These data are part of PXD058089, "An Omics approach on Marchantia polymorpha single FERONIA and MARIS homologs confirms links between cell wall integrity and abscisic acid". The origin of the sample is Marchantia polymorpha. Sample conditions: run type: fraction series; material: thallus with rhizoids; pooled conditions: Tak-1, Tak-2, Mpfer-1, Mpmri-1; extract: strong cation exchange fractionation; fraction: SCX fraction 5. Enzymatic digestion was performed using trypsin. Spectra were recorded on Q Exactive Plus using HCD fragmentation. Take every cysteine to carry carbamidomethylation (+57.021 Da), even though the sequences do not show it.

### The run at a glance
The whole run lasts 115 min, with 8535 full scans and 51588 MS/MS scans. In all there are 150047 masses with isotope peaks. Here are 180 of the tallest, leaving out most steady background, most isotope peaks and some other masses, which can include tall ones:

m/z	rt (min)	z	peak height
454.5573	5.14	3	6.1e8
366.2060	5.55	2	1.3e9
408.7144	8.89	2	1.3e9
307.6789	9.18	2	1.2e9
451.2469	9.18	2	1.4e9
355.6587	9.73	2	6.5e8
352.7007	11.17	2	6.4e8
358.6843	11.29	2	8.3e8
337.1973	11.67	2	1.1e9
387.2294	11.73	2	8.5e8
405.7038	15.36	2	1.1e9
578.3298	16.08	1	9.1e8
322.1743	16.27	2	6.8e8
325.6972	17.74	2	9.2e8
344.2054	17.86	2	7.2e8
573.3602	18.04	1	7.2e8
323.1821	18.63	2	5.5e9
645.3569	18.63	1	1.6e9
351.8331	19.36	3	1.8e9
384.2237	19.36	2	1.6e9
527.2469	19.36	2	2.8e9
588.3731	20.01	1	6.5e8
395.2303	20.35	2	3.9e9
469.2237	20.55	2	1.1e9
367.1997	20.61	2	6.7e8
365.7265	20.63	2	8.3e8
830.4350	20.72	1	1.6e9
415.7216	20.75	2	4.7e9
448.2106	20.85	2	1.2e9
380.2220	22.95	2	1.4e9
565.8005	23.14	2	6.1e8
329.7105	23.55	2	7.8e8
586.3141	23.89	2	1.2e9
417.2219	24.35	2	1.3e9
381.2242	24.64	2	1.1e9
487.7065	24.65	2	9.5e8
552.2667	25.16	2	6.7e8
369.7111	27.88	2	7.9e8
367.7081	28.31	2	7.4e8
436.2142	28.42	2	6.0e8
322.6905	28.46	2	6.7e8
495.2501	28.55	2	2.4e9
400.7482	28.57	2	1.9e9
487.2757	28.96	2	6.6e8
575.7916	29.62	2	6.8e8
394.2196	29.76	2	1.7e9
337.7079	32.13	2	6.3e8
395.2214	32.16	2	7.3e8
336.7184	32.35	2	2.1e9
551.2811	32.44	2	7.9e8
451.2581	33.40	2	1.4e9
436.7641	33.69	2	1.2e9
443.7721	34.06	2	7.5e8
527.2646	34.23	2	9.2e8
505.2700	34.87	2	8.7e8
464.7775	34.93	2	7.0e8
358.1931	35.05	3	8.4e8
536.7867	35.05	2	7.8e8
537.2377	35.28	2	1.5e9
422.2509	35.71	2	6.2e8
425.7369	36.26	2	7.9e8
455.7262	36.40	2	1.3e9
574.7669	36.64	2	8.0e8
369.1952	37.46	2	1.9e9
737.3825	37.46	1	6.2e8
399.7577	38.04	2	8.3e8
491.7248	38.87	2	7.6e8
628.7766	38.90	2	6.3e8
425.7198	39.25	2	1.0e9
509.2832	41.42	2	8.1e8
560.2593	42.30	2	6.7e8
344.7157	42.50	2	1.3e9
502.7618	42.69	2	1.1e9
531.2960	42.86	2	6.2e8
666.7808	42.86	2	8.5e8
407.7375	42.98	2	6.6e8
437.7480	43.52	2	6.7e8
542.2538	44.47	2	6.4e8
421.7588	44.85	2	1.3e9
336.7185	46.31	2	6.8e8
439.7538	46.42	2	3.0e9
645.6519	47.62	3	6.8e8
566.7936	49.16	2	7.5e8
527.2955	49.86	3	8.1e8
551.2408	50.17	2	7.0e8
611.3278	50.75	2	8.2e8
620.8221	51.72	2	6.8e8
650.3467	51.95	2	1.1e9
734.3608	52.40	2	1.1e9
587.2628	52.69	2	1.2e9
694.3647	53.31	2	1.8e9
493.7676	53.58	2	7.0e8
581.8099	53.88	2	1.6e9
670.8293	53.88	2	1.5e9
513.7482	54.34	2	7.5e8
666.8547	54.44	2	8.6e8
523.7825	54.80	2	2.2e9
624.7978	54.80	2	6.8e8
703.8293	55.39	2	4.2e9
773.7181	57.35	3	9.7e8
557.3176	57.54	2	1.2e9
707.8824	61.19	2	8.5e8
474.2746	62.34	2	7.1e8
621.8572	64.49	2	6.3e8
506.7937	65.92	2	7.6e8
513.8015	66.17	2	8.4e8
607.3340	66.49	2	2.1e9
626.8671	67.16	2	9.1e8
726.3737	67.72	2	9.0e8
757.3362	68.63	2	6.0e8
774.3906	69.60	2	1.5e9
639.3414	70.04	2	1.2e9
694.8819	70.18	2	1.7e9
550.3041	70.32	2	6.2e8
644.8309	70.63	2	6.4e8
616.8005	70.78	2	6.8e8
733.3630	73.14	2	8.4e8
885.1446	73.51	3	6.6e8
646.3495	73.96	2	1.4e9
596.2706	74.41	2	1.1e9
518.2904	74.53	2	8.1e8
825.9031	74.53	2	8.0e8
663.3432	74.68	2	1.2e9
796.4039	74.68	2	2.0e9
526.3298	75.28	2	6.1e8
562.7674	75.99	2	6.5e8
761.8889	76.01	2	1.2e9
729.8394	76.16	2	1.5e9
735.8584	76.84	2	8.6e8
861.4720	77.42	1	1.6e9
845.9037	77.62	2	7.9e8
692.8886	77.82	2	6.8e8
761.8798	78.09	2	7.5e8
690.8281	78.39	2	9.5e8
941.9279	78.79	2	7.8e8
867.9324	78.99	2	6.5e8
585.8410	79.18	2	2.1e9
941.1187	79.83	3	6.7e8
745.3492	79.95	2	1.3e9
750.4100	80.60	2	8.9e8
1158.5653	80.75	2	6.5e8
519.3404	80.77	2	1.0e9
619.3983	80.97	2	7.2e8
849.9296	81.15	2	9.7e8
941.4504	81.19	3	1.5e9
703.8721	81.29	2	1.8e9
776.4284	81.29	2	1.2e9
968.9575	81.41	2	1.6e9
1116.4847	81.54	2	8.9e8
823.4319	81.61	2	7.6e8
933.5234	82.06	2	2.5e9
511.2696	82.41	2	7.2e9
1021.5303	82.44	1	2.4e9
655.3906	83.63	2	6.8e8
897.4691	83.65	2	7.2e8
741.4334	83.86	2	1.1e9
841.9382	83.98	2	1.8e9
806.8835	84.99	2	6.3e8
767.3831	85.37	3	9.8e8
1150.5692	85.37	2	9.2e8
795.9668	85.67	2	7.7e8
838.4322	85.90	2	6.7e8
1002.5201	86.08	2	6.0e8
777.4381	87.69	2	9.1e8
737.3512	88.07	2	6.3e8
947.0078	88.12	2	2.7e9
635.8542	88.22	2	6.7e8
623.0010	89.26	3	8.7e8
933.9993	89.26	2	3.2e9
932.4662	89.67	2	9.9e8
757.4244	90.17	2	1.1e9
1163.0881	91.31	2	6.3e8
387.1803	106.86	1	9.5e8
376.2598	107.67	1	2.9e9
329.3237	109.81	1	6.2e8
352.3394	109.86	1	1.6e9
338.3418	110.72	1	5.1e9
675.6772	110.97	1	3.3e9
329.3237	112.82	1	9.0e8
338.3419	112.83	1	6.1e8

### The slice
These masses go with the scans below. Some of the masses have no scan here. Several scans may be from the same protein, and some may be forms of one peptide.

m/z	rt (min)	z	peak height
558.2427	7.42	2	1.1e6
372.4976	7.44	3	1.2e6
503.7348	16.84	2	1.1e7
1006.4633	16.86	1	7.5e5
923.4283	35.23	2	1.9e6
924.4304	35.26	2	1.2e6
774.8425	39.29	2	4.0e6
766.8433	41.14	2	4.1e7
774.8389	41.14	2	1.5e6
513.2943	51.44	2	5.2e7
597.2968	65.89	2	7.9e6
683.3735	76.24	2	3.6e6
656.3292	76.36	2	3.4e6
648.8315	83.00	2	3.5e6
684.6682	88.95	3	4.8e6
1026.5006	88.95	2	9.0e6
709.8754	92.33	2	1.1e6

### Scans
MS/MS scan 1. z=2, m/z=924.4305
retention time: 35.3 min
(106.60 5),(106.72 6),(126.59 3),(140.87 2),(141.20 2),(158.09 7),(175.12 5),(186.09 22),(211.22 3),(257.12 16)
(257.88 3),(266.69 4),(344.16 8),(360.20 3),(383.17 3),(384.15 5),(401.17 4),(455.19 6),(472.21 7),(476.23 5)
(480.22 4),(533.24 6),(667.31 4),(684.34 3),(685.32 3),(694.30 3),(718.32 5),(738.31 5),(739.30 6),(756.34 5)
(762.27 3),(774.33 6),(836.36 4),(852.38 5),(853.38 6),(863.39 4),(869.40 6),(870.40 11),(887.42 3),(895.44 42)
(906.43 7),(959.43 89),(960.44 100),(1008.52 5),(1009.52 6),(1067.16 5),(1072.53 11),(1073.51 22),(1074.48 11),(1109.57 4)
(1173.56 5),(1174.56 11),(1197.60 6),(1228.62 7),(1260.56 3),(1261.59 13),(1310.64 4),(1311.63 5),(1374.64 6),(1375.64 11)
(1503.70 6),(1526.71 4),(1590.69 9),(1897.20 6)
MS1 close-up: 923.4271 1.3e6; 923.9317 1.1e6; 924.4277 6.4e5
Fragment ions:
175.12 y1
476.23 y4
533.24 y5
718.32 y8
959.43 y11
480.22 y11(2+)
1072.53 y12
1173.56 y13
1374.64 y15
186.09 b2
257.12 b3
344.16 b4
401.17 b5
472.21 b6
774.33 b9
887.42 b10
895.44 y11-CH4SO
1008.52 y12-CH4SO
1109.57 y13-CH4SO
1310.64 y15-CH4SO
383.17 b5-H2O
384.15 b5-NH3
455.19 b6-NH3
756.34 b9-H2O
869.40 b10-H2O
870.40 b10-NH3
158.09 a2
960.44 y11+i
1009.52 y12-CH4SO+i
1174.56 y13+i
1311.63 y15-CH4SO+i
1375.64 y15+i
Candidate peptides:
  NAASGANSTLPGSGGAGGPM(ox)R selected as M+2: probable, 95%

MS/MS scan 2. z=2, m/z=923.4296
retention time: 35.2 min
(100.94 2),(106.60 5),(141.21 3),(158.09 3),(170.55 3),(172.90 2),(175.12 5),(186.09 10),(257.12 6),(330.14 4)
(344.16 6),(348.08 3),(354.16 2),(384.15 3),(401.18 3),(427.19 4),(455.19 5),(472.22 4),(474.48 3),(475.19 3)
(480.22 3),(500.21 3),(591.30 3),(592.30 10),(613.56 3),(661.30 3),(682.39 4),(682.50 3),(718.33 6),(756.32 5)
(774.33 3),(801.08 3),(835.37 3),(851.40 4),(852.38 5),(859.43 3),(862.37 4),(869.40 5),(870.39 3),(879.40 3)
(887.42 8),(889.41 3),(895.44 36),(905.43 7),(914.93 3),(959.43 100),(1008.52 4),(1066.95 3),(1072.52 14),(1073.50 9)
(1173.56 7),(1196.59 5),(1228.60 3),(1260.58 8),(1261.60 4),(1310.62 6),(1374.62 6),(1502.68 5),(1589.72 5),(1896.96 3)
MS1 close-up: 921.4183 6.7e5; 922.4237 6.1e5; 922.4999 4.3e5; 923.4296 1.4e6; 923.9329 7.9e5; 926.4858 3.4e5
Fragment ions:
175.12 y1
661.30 y7
718.33 y8
862.37 y10
959.43 y11
480.22 y11(2+)
1072.52 y12
1173.56 y13
1260.58 y14
1374.62 y15
1502.68 y17
1589.72 y18
186.09 b2
257.12 b3
344.16 b4
401.18 b5
472.22 b6
774.33 b9
887.42 b10
895.44 y11-CH4SO
1008.52 y12-CH4SO
1196.59 y14-CH4SO
384.15 b5-NH3
455.19 b6-NH3
756.32 b9-H2O
869.40 b10-H2O
870.39 b10-NH3
158.09 a2
914.93 parent-NH3(2+)
330.14 int SGAN
427.19 int PGSGGA
Candidate peptides:
  NAASGANSTLPGSGGAGGPM(ox)R: confident, 99%

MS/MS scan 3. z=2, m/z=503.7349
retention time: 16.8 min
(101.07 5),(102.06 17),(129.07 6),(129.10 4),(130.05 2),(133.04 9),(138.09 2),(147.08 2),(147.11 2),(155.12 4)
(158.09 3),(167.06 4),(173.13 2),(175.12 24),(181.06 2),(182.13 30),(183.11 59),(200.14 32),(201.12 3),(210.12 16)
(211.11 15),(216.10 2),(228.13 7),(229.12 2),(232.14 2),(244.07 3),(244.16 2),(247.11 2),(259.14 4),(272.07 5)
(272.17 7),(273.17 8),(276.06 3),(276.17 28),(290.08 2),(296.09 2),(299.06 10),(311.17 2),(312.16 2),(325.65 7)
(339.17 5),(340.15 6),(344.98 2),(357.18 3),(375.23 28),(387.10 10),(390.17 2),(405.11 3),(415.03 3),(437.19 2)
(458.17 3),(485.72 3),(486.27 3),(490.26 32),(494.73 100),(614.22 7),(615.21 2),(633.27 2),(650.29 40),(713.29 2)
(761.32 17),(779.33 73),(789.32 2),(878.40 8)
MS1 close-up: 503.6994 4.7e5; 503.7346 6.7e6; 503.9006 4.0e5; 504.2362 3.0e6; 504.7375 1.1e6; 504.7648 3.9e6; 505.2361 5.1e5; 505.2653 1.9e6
Fragment ions:
175.12 y1
276.17 y2
375.23 y3
490.26 y4
650.29 y5
325.65 y5(2+)
779.33 y6
390.17 y6(2+)
878.40 y7
228.13 b2
357.18 b3
158.09 y1-NH3
259.14 y2-NH3
633.27 y5-NH3
761.32 y6-H2O
210.12 b2-H2O
211.11 b2-NH3
339.17 b3-H2O
340.15 b3-NH3
614.22 b5-H2O
713.29 b6-H2O
101.07 a1
200.14 a2
494.73 parent-H2O(2+)
173.13 int VT-CO
183.11 int VT-H2O
201.12 int VT
229.12 int VE
272.07 int EC-H2O
276.06 int CD
290.08 int EC
387.10 int ECD-H2O
405.11 int ECD
102.06 immonium E
133.04 immonium C(cam)
Candidate peptides:
  QVECDVTR: confident, 99%

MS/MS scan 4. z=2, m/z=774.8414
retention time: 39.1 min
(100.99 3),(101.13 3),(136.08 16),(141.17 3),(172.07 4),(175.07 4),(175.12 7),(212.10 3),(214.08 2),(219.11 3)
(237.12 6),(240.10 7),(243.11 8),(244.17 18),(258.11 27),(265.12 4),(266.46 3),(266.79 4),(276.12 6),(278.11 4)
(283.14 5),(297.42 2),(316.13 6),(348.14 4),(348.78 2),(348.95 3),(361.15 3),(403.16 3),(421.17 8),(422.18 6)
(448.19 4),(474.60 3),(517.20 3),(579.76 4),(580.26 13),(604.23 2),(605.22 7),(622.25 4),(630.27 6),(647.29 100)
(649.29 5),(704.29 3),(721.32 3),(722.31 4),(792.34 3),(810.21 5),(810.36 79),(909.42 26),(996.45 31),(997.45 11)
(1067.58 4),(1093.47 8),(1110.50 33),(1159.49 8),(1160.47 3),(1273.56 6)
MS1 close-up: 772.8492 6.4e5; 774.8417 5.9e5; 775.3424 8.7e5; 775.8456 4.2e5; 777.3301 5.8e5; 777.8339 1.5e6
Fragment ions:
175.12 y1
422.18 y3
647.29 y5
810.36 y6
909.42 y7
996.45 y8
1110.50 y9
1273.56 y10
175.07 b2
276.12 b3
630.27 y5-NH3
792.34 y6-H2O
1093.47 y9-NH3
258.11 b3-H2O
421.17 b4-H2O
622.25 b6-H2O
721.32 b7-H2O
237.12 int TY-CO
265.12 int TY
278.11 int YN
136.08 immonium Y
Candidate peptides:
  SSTYNSVYPQSCR: confident, 99%

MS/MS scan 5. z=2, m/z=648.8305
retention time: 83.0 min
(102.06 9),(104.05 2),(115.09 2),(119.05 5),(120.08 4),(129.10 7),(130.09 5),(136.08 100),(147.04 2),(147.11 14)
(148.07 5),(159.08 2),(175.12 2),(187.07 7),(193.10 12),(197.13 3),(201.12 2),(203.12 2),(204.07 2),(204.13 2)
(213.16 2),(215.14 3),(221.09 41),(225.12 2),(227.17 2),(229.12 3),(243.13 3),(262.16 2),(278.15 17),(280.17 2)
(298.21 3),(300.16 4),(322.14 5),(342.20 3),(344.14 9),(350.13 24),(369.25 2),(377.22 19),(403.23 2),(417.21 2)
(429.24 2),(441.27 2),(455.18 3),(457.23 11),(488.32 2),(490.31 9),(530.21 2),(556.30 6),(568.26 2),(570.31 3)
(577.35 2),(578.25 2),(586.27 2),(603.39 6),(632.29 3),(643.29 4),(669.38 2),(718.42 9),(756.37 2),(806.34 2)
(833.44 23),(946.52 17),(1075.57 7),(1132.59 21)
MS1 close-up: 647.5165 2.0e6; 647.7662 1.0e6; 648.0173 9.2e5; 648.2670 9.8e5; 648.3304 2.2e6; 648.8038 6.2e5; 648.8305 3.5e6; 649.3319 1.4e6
Fragment ions:
147.11 y1
278.15 y2
377.22 y3
490.31 y4
603.39 y5
718.42 y6
833.44 y7
946.52 y8
1075.57 y9
1132.59 y10
221.09 b2
350.13 b3
578.25 b5
129.10 y1-H2O
130.09 y1-NH3
193.10 a2
322.14 a3
159.08 int GE-CO
187.07 int GE
201.12 int LD-CO
213.16 int IV
215.14 int EL-CO
225.12 int EL-H2O
227.17 int II
229.12 int LD
243.13 int EL
300.16 int GEL
342.20 int DII
344.14 int LDD
441.27 int DIIV
457.23 int LDDI
102.06 immonium E
104.05 immonium M
136.08 immonium Y
Candidate peptides:
  YGELDDIIVMK selected as M+1: confident, 99%

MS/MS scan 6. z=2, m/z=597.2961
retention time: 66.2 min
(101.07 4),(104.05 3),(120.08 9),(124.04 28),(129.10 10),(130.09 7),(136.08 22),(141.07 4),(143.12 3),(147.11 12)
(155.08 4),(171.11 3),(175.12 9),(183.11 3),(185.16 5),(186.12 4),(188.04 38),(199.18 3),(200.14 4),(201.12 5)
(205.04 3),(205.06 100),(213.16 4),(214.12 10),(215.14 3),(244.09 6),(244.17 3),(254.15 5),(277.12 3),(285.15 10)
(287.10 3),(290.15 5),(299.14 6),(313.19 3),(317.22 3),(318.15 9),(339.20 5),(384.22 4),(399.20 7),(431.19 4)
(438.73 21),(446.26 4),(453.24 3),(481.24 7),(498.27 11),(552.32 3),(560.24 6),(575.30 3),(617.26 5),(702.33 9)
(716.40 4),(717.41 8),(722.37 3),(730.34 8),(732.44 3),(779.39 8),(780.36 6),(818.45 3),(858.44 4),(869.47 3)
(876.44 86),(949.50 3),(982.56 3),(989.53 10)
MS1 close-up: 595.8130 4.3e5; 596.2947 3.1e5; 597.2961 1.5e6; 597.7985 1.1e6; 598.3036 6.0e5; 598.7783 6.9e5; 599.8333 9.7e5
Fragment ions:
147.11 y1
317.22 y3
446.26 y4
575.30 y5
722.37 y6
779.39 y7
876.44 y8
438.73 y8(2+)
989.53 y9
205.06 b2
318.15 b3
129.10 y1-H2O
130.09 y1-NH3
858.44 y8-H2O
141.07 b2-CH4SO
254.15 b3-CH4SO
290.15 a3
143.12 int GI-CO
155.08 int PG
171.11 int GI
277.12 int FE
431.19 int PGFE
560.24 int PGFEE
617.26 int PGFEEG
104.05 immonium M
120.08 immonium F
Candidate peptides:
  GM(ox)IPGFEEGIK: confident, 99%

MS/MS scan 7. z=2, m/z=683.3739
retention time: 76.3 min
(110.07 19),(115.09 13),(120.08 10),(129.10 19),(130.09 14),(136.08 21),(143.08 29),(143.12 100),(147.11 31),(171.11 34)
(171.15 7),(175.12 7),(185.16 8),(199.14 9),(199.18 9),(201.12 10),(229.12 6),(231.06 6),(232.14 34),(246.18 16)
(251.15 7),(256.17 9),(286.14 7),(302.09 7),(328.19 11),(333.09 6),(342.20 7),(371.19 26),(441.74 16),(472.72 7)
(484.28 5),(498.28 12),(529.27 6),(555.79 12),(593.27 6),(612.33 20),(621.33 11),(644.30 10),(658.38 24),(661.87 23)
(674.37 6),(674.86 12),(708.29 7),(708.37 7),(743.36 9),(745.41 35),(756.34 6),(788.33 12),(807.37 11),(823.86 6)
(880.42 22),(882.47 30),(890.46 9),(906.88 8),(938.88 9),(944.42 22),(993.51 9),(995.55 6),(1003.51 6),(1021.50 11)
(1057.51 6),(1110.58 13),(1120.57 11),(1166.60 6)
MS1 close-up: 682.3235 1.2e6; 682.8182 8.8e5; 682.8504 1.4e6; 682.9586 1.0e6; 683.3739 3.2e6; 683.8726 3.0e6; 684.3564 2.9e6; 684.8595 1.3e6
Fragment ions:
147.11 y1
246.18 y2
658.38 y6
745.41 y7
882.47 y8
441.74 y8(2+)
995.55 y9
498.28 y9(2+)
1110.58 y10
555.79 y10(2+)
612.33 y11(2+)
143.08 b1
256.17 b2
371.19 b3
484.28 b4
621.33 b5
708.37 b6
1021.50 b9
1120.57 b10
129.10 y1-H2O
130.09 y1-NH3
115.09 a1
674.37 parent-H2O(2+)
674.86 parent-NH3(2+)
171.15 int VV-CO
199.14 int VV
201.12 int ID-CO
229.12 int ID
251.15 int LH
328.19 int EVV
342.20 int IDL
110.07 immonium H
Candidate peptides:
  (carb)-VIDLHSPSEVVK: probable, 85%

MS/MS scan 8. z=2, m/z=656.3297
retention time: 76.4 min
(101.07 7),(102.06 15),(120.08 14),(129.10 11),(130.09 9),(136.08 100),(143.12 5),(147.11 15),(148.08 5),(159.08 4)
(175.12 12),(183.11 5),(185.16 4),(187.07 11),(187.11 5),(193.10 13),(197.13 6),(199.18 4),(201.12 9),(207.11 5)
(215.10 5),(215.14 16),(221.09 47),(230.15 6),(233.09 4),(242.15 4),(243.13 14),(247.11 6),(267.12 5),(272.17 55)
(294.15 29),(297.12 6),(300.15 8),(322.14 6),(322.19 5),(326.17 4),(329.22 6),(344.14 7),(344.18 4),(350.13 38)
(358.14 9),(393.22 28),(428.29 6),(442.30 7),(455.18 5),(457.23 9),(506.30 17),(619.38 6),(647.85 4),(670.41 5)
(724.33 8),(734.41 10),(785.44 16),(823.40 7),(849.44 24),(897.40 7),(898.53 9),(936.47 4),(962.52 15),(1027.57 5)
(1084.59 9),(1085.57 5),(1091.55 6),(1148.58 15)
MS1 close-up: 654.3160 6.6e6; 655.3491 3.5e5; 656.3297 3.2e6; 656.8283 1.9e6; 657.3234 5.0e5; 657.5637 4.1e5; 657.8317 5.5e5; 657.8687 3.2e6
Fragment ions:
147.11 y1
294.15 y2
393.22 y3
506.30 y4
619.38 y5
734.41 y6
849.44 y7
962.52 y8
1091.55 y9
1148.58 y10
221.09 b2
350.13 b3
129.10 y1-H2O
130.09 y1-NH3
230.15 y2-CH4SO
329.22 y3-CH4SO
442.30 y4-CH4SO
670.41 y6-CH4SO
785.44 y7-CH4SO
1027.57 y9-CH4SO
1084.59 y10-CH4SO
193.10 a2
322.14 a3
159.08 int GE-CO
187.07 int GE
215.14 int EL-CO
243.13 int EL
247.11 int VM(ox)
300.15 int GEL
344.14 int LDD
457.23 int LDDI
102.06 immonium E
136.08 immonium Y
Candidate peptides:
  YGELDDIIVM(ox)K: confident, 99%

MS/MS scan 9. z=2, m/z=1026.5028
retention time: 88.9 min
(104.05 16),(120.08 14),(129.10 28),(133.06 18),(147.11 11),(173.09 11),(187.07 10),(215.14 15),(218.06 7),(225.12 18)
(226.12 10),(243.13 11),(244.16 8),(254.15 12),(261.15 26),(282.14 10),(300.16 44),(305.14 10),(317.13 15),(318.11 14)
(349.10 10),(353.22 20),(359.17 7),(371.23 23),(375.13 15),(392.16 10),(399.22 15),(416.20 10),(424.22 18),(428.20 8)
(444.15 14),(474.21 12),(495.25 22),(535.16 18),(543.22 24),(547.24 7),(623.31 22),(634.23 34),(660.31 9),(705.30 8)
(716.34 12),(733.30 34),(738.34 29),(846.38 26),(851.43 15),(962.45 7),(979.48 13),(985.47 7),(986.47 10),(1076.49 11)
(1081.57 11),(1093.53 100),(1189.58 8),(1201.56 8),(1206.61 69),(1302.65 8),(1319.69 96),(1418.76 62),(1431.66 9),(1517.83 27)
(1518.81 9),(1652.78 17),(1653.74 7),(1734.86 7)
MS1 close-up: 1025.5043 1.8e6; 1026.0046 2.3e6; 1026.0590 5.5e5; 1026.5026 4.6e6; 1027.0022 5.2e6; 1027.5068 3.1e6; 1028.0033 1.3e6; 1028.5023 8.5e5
Fragment ions:
147.11 y1
261.15 y2
424.22 y3
495.25 y4
623.31 y5
738.34 y6
851.43 y7
979.48 y8
1093.53 y9
1206.61 y10
1319.69 y11
1418.76 y12
1517.83 y13
187.07 b2
318.11 b3
375.13 b4
535.16 b5
634.23 b6
733.30 b7
846.38 b8
1201.56 b11
129.10 y1-H2O
962.45 y8-NH3
1076.49 y9-NH3
1189.58 y10-NH3
705.30 a7
218.06 int GC
317.13 int GCV
349.10 int MGC
359.17 int CVV
416.20 int GCVV
104.05 immonium M
Candidate peptides:
  DAMGCVVLINQLDQAYNK: confident, 99%

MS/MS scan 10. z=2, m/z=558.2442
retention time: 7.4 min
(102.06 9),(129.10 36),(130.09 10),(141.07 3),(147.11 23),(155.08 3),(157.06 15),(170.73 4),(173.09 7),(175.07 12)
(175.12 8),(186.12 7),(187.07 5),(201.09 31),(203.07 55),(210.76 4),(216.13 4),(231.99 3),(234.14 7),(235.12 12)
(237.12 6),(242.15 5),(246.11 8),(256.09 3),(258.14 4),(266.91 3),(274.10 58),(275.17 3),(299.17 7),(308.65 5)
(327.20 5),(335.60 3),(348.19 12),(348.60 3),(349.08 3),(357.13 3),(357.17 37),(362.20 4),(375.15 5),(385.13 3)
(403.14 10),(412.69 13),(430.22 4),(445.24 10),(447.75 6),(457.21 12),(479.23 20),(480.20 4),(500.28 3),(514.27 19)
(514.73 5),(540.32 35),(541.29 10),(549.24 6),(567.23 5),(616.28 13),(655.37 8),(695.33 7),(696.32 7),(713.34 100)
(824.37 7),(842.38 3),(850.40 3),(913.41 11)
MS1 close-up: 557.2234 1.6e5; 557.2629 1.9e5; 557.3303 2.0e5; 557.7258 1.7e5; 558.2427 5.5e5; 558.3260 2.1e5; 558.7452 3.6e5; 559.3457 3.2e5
Fragment ions:
147.11 y1
234.14 y2
348.19 y3
479.23 y4
616.28 y5
308.65 y5(2+)
713.34 y6
357.17 y6(2+)
842.38 y7
913.41 y8
457.21 y8(2+)
514.73 y9(2+)
203.07 b2
274.10 b3
403.14 b4
129.10 y1-H2O
130.09 y1-NH3
216.13 y2-H2O
695.33 y6-H2O
696.32 y6-NH3
824.37 y7-H2O
412.69 y7-H2O(2+)
256.09 b3-H2O
385.13 b4-H2O
175.07 a2
246.11 a3
375.15 a4
549.24 parent-H2O(2+)
173.09 int AE-CO
187.07 int DA
201.09 int AE
235.12 int PH
480.20 int PHMN
567.23 int PHMNS
102.06 immonium E
Candidate peptides:
  SDAEPHMNSK: confident, 99%

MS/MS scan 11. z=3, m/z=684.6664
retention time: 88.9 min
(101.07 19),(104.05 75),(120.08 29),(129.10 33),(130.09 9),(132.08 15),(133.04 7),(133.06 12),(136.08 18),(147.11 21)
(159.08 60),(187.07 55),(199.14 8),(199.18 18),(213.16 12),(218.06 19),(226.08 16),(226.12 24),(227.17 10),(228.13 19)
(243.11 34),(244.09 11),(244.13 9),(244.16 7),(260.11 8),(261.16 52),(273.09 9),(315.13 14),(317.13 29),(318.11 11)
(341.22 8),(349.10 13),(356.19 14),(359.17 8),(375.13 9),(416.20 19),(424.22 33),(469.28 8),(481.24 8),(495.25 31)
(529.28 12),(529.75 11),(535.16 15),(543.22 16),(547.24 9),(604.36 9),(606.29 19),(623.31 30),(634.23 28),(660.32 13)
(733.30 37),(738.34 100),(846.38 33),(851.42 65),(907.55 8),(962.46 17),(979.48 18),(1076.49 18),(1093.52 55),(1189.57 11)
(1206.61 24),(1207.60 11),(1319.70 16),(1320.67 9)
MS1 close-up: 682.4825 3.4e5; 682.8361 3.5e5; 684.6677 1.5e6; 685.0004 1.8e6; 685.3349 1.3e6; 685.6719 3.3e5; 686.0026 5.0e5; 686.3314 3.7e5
The same neutral mass as scan 9, in a different charge state and at about the same time. Recurring here: scan 9's y4, y5, y6, y7, y8, y9, y10 and y11.
Fragment ions:
147.11 y1
261.16 y2
424.22 y3
495.25 y4
623.31 y5
738.34 y6
851.42 y7
979.48 y8
1093.52 y9
1206.61 y10
1319.70 y11
187.07 b2
318.11 b3
375.13 b4
535.16 b5
634.23 b6
733.30 b7
846.38 b8
129.10 y1-H2O
130.09 y1-NH3
244.13 y2-NH3
962.46 y8-NH3
481.24 y8-H2O(2+)
1076.49 y9-NH3
1189.57 y10-NH3
159.08 a2
199.14 int VV
199.18 int LI-CO
213.16 int VL
218.06 int GC
227.17 int LI
228.13 int IN
243.11 int NQ
244.09 int DQ
260.11 int CV
315.13 int DQA
317.13 int GCV
341.22 int LIN
349.10 int MGC
356.19 int INQ
359.17 int CVV
416.20 int GCVV
469.28 int LINQ
101.07 immonium Q
104.05 immonium M
133.04 immonium C(cam)
136.08 immonium Y
Candidate peptides:
  DAMGCVVLINQLDQAYNK: confident, 99%

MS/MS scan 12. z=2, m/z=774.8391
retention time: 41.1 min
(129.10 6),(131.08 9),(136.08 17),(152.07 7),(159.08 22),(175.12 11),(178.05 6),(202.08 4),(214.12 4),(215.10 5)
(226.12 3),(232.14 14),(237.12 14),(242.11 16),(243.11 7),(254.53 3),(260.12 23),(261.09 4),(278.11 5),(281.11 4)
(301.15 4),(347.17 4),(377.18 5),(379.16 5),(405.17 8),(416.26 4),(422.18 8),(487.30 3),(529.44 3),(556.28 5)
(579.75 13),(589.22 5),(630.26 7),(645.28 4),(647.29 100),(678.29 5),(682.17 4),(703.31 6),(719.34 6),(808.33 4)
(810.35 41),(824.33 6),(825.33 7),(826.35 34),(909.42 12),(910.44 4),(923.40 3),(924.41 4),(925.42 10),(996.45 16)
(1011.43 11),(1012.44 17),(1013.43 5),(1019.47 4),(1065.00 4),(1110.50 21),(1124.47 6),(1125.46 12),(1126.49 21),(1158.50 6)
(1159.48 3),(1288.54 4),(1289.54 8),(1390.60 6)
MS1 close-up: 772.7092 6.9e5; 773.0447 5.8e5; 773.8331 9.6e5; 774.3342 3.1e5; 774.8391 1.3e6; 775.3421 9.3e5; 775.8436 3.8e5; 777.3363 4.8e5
The same precursor as scan 4, but 2 min later. The peaks in common include scan 4's y1, y3, y5, y6, y7, y8 and y9.
Fragment ions:
175.12 y1
422.18 y3
647.29 y5
810.35 y6
909.42 y7
996.45 y8
1110.50 y9
630.26 y5-NH3
301.15 int NSV
379.16 int TYN
136.08 immonium Y
Candidate peptides:
  SSTYNSVYPQSCR: confident, 99%

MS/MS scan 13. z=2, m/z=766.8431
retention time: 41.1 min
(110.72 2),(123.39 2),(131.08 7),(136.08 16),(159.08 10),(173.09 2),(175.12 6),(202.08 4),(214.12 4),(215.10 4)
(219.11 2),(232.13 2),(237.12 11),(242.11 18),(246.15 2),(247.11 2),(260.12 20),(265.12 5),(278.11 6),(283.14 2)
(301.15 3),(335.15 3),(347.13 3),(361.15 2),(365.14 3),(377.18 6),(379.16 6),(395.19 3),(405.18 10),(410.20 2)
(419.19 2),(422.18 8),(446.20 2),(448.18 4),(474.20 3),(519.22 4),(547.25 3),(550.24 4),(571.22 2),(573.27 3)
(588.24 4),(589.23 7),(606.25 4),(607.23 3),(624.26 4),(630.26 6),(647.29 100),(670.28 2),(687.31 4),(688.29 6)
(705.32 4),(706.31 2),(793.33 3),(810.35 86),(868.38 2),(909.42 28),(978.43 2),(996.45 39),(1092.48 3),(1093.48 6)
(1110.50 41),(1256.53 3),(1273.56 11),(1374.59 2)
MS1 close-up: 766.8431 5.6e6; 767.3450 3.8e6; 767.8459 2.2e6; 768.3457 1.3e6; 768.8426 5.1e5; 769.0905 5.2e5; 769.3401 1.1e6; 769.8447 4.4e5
Fragment ions:
175.12 y1
335.15 y2
422.18 y3
550.24 y4
647.29 y5
810.35 y6
909.42 y7
996.45 y8
1110.50 y9
1273.56 y10
159.08 b2
260.12 b3
624.26 b6
630.26 y5-NH3
793.33 y6-NH3
1092.48 y9-H2O
1256.53 y10-NH3
242.11 b3-H2O
405.18 b4-H2O
519.22 b5-H2O
606.25 b6-H2O
607.23 b6-NH3
705.32 b7-H2O
868.38 b8-H2O
131.08 a2
232.13 a3
173.09 int AT
202.08 int NS
237.12 int TY-CO
247.11 int TY-H2O
265.12 int TY
278.11 int YN
283.14 int NSV-H2O
301.15 int NSV
347.13 int YNS-H2O
361.15 int TYN-H2O
365.14 int YNS
379.16 int TYN
136.08 immonium Y
Candidate peptides:
  SATYNSVYPQSCR: confident, 99%

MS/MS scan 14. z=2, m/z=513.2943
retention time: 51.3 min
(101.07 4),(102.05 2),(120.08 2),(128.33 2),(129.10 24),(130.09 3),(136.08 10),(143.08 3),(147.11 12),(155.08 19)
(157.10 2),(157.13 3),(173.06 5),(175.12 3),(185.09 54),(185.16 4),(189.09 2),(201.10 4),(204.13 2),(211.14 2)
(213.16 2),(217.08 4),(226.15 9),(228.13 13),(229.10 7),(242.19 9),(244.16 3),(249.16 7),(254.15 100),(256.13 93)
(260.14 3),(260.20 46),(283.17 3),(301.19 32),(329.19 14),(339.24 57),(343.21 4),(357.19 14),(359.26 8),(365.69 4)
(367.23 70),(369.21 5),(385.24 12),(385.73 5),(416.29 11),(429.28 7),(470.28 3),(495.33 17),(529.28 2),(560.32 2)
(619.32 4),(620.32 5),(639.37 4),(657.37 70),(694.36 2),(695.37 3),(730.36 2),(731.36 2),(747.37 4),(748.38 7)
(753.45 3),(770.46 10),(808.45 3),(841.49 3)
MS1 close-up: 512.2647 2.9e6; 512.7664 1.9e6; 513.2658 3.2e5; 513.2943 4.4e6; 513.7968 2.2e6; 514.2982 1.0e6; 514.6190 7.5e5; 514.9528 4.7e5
Fragment ions:
147.11 y1
204.13 y2
301.19 y3
429.28 y4
560.32 y5
657.37 y6
329.19 y6(2+)
770.46 y7
385.73 y7(2+)
841.49 y8
185.09 b2
256.13 b3
369.21 b4
129.10 y1-H2O
130.09 y1-NH3
283.17 y3-H2O
157.10 a2
228.13 a3
357.19 int PMK
470.28 int LPMK
Candidate peptides:
  (ac)-AAALPMKPGK: confident, 99%

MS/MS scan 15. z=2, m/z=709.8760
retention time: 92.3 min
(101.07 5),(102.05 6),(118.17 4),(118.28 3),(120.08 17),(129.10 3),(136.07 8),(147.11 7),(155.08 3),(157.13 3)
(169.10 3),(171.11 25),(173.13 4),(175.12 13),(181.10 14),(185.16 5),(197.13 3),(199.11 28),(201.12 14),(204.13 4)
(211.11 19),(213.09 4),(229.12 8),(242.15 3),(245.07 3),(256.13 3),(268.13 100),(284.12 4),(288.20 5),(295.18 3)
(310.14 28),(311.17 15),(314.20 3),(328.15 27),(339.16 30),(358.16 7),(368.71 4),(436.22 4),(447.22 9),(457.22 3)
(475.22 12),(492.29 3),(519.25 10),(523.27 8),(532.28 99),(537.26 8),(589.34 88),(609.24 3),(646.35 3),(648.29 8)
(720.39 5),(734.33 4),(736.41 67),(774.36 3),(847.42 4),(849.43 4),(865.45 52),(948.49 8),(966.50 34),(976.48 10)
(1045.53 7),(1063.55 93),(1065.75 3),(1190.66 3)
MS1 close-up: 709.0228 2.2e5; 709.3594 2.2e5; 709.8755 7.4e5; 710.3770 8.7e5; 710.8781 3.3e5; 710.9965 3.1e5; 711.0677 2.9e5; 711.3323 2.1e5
Fragment ions:
175.12 y1
288.20 y2
492.29 y4
589.34 y5
736.41 y6
368.71 y6(2+)
865.45 y7
966.50 y8
1063.55 y9
532.28 y9(2+)
948.49 y8-H2O
1045.53 y9-H2O
523.27 y9-H2O(2+)
211.11 b2-NH3
268.13 b3-NH3
339.16 b4-NH3
436.22 b5-NH3
537.26 b6-NH3
155.08 int PG
169.10 int AP
171.11 int PT-CO
181.10 int PT-H2O
199.11 int PT
310.14 int PTE-H2O
328.15 int PTE
475.22 int PTEF
102.05 immonium E
120.08 immonium F
Candidate peptides:
  LNGAPTEFPGFIR: confident, 98%

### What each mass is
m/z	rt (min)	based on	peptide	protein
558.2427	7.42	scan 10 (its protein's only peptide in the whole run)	SDAEPHMNSK	Uncharacterized protein (A0A176WCU8) (rests on one peptide)
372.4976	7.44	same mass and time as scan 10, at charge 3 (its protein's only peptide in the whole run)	SDAEPHMNSK	Uncharacterized protein (A0A176WCU8) (rests on one peptide)
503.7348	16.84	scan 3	QVECDVTR	S-protein homolog (A0AAF6B0F3)
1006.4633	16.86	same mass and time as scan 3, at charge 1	QVECDVTR	S-protein homolog (A0AAF6B0F3)
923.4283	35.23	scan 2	NAASGANSTLPGSGGAGGPM(ox)R	RRM domain-containing protein (A0A2R6W464)
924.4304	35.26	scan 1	NAASGANSTLPGSGGAGGPM(ox)R selected as M+2	RRM domain-containing protein (A0A2R6W464)
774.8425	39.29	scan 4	SSTYNSVYPQSCR	a variant or close relative of GDSL esterase/lipase (A0A176W448)
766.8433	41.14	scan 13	SATYNSVYPQSCR	GDSL esterase/lipase (A0A176W448)
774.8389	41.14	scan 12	SSTYNSVYPQSCR	a variant or close relative of GDSL esterase/lipase (A0A176W448)
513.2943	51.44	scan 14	(ac)-AAALPMKPGK	Small ribosomal subunit protein uS10 domain-containing protein (A0A176WMR4)
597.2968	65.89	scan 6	GM(ox)IPGFEEGIK	peptidylprolyl isomerase (A0A176W7Y0)
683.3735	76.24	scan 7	(carb)-VIDLHSPSEVVK	Small ribosomal subunit protein uS10 domain-containing protein (A0A176WMR4)
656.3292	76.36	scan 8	YGELDDIIVM(ox)K	RRM domain-containing protein (A0A2R6W464)
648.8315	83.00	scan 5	YGELDDIIVMK selected as M+1	RRM domain-containing protein (A0A2R6W464)
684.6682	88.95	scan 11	DAMGCVVLINQLDQAYNK	GDSL esterase/lipase (A0A176W448)
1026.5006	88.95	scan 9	DAMGCVVLINQLDQAYNK	GDSL esterase/lipase (A0A176W448)
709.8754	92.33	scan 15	LNGAPTEFPGFIR	peptidylprolyl isomerase (A0A176W7Y0)

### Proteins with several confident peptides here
- Scans 1, 2, 5 and 8: 2 peptides of RRM domain-containing protein (MARPO_0158s0019, A0A2R6W464). These scans cover residues 29-39 and 362-382 of its 435 residues.
- Scans 4, 9, 11, 12 and 13: 3 peptides of GDSL esterase/lipase (AXG93_2954s1010, A0A176W448) or of its close relatives.
- Scans 6 and 15: 2 peptides of peptidylprolyl isomerase (AXG93_3678s1060, A0A176W7Y0). These scans cover residues 130-142 and 213-223 of its 281 residues.
- Scans 7 and 14: 2 peptides of Small ribosomal subunit protein uS10 domain-containing protein (AXG93_601s1130, A0A176WMR4). These scans cover residues 2-11 and 92-103 of its 254 residues.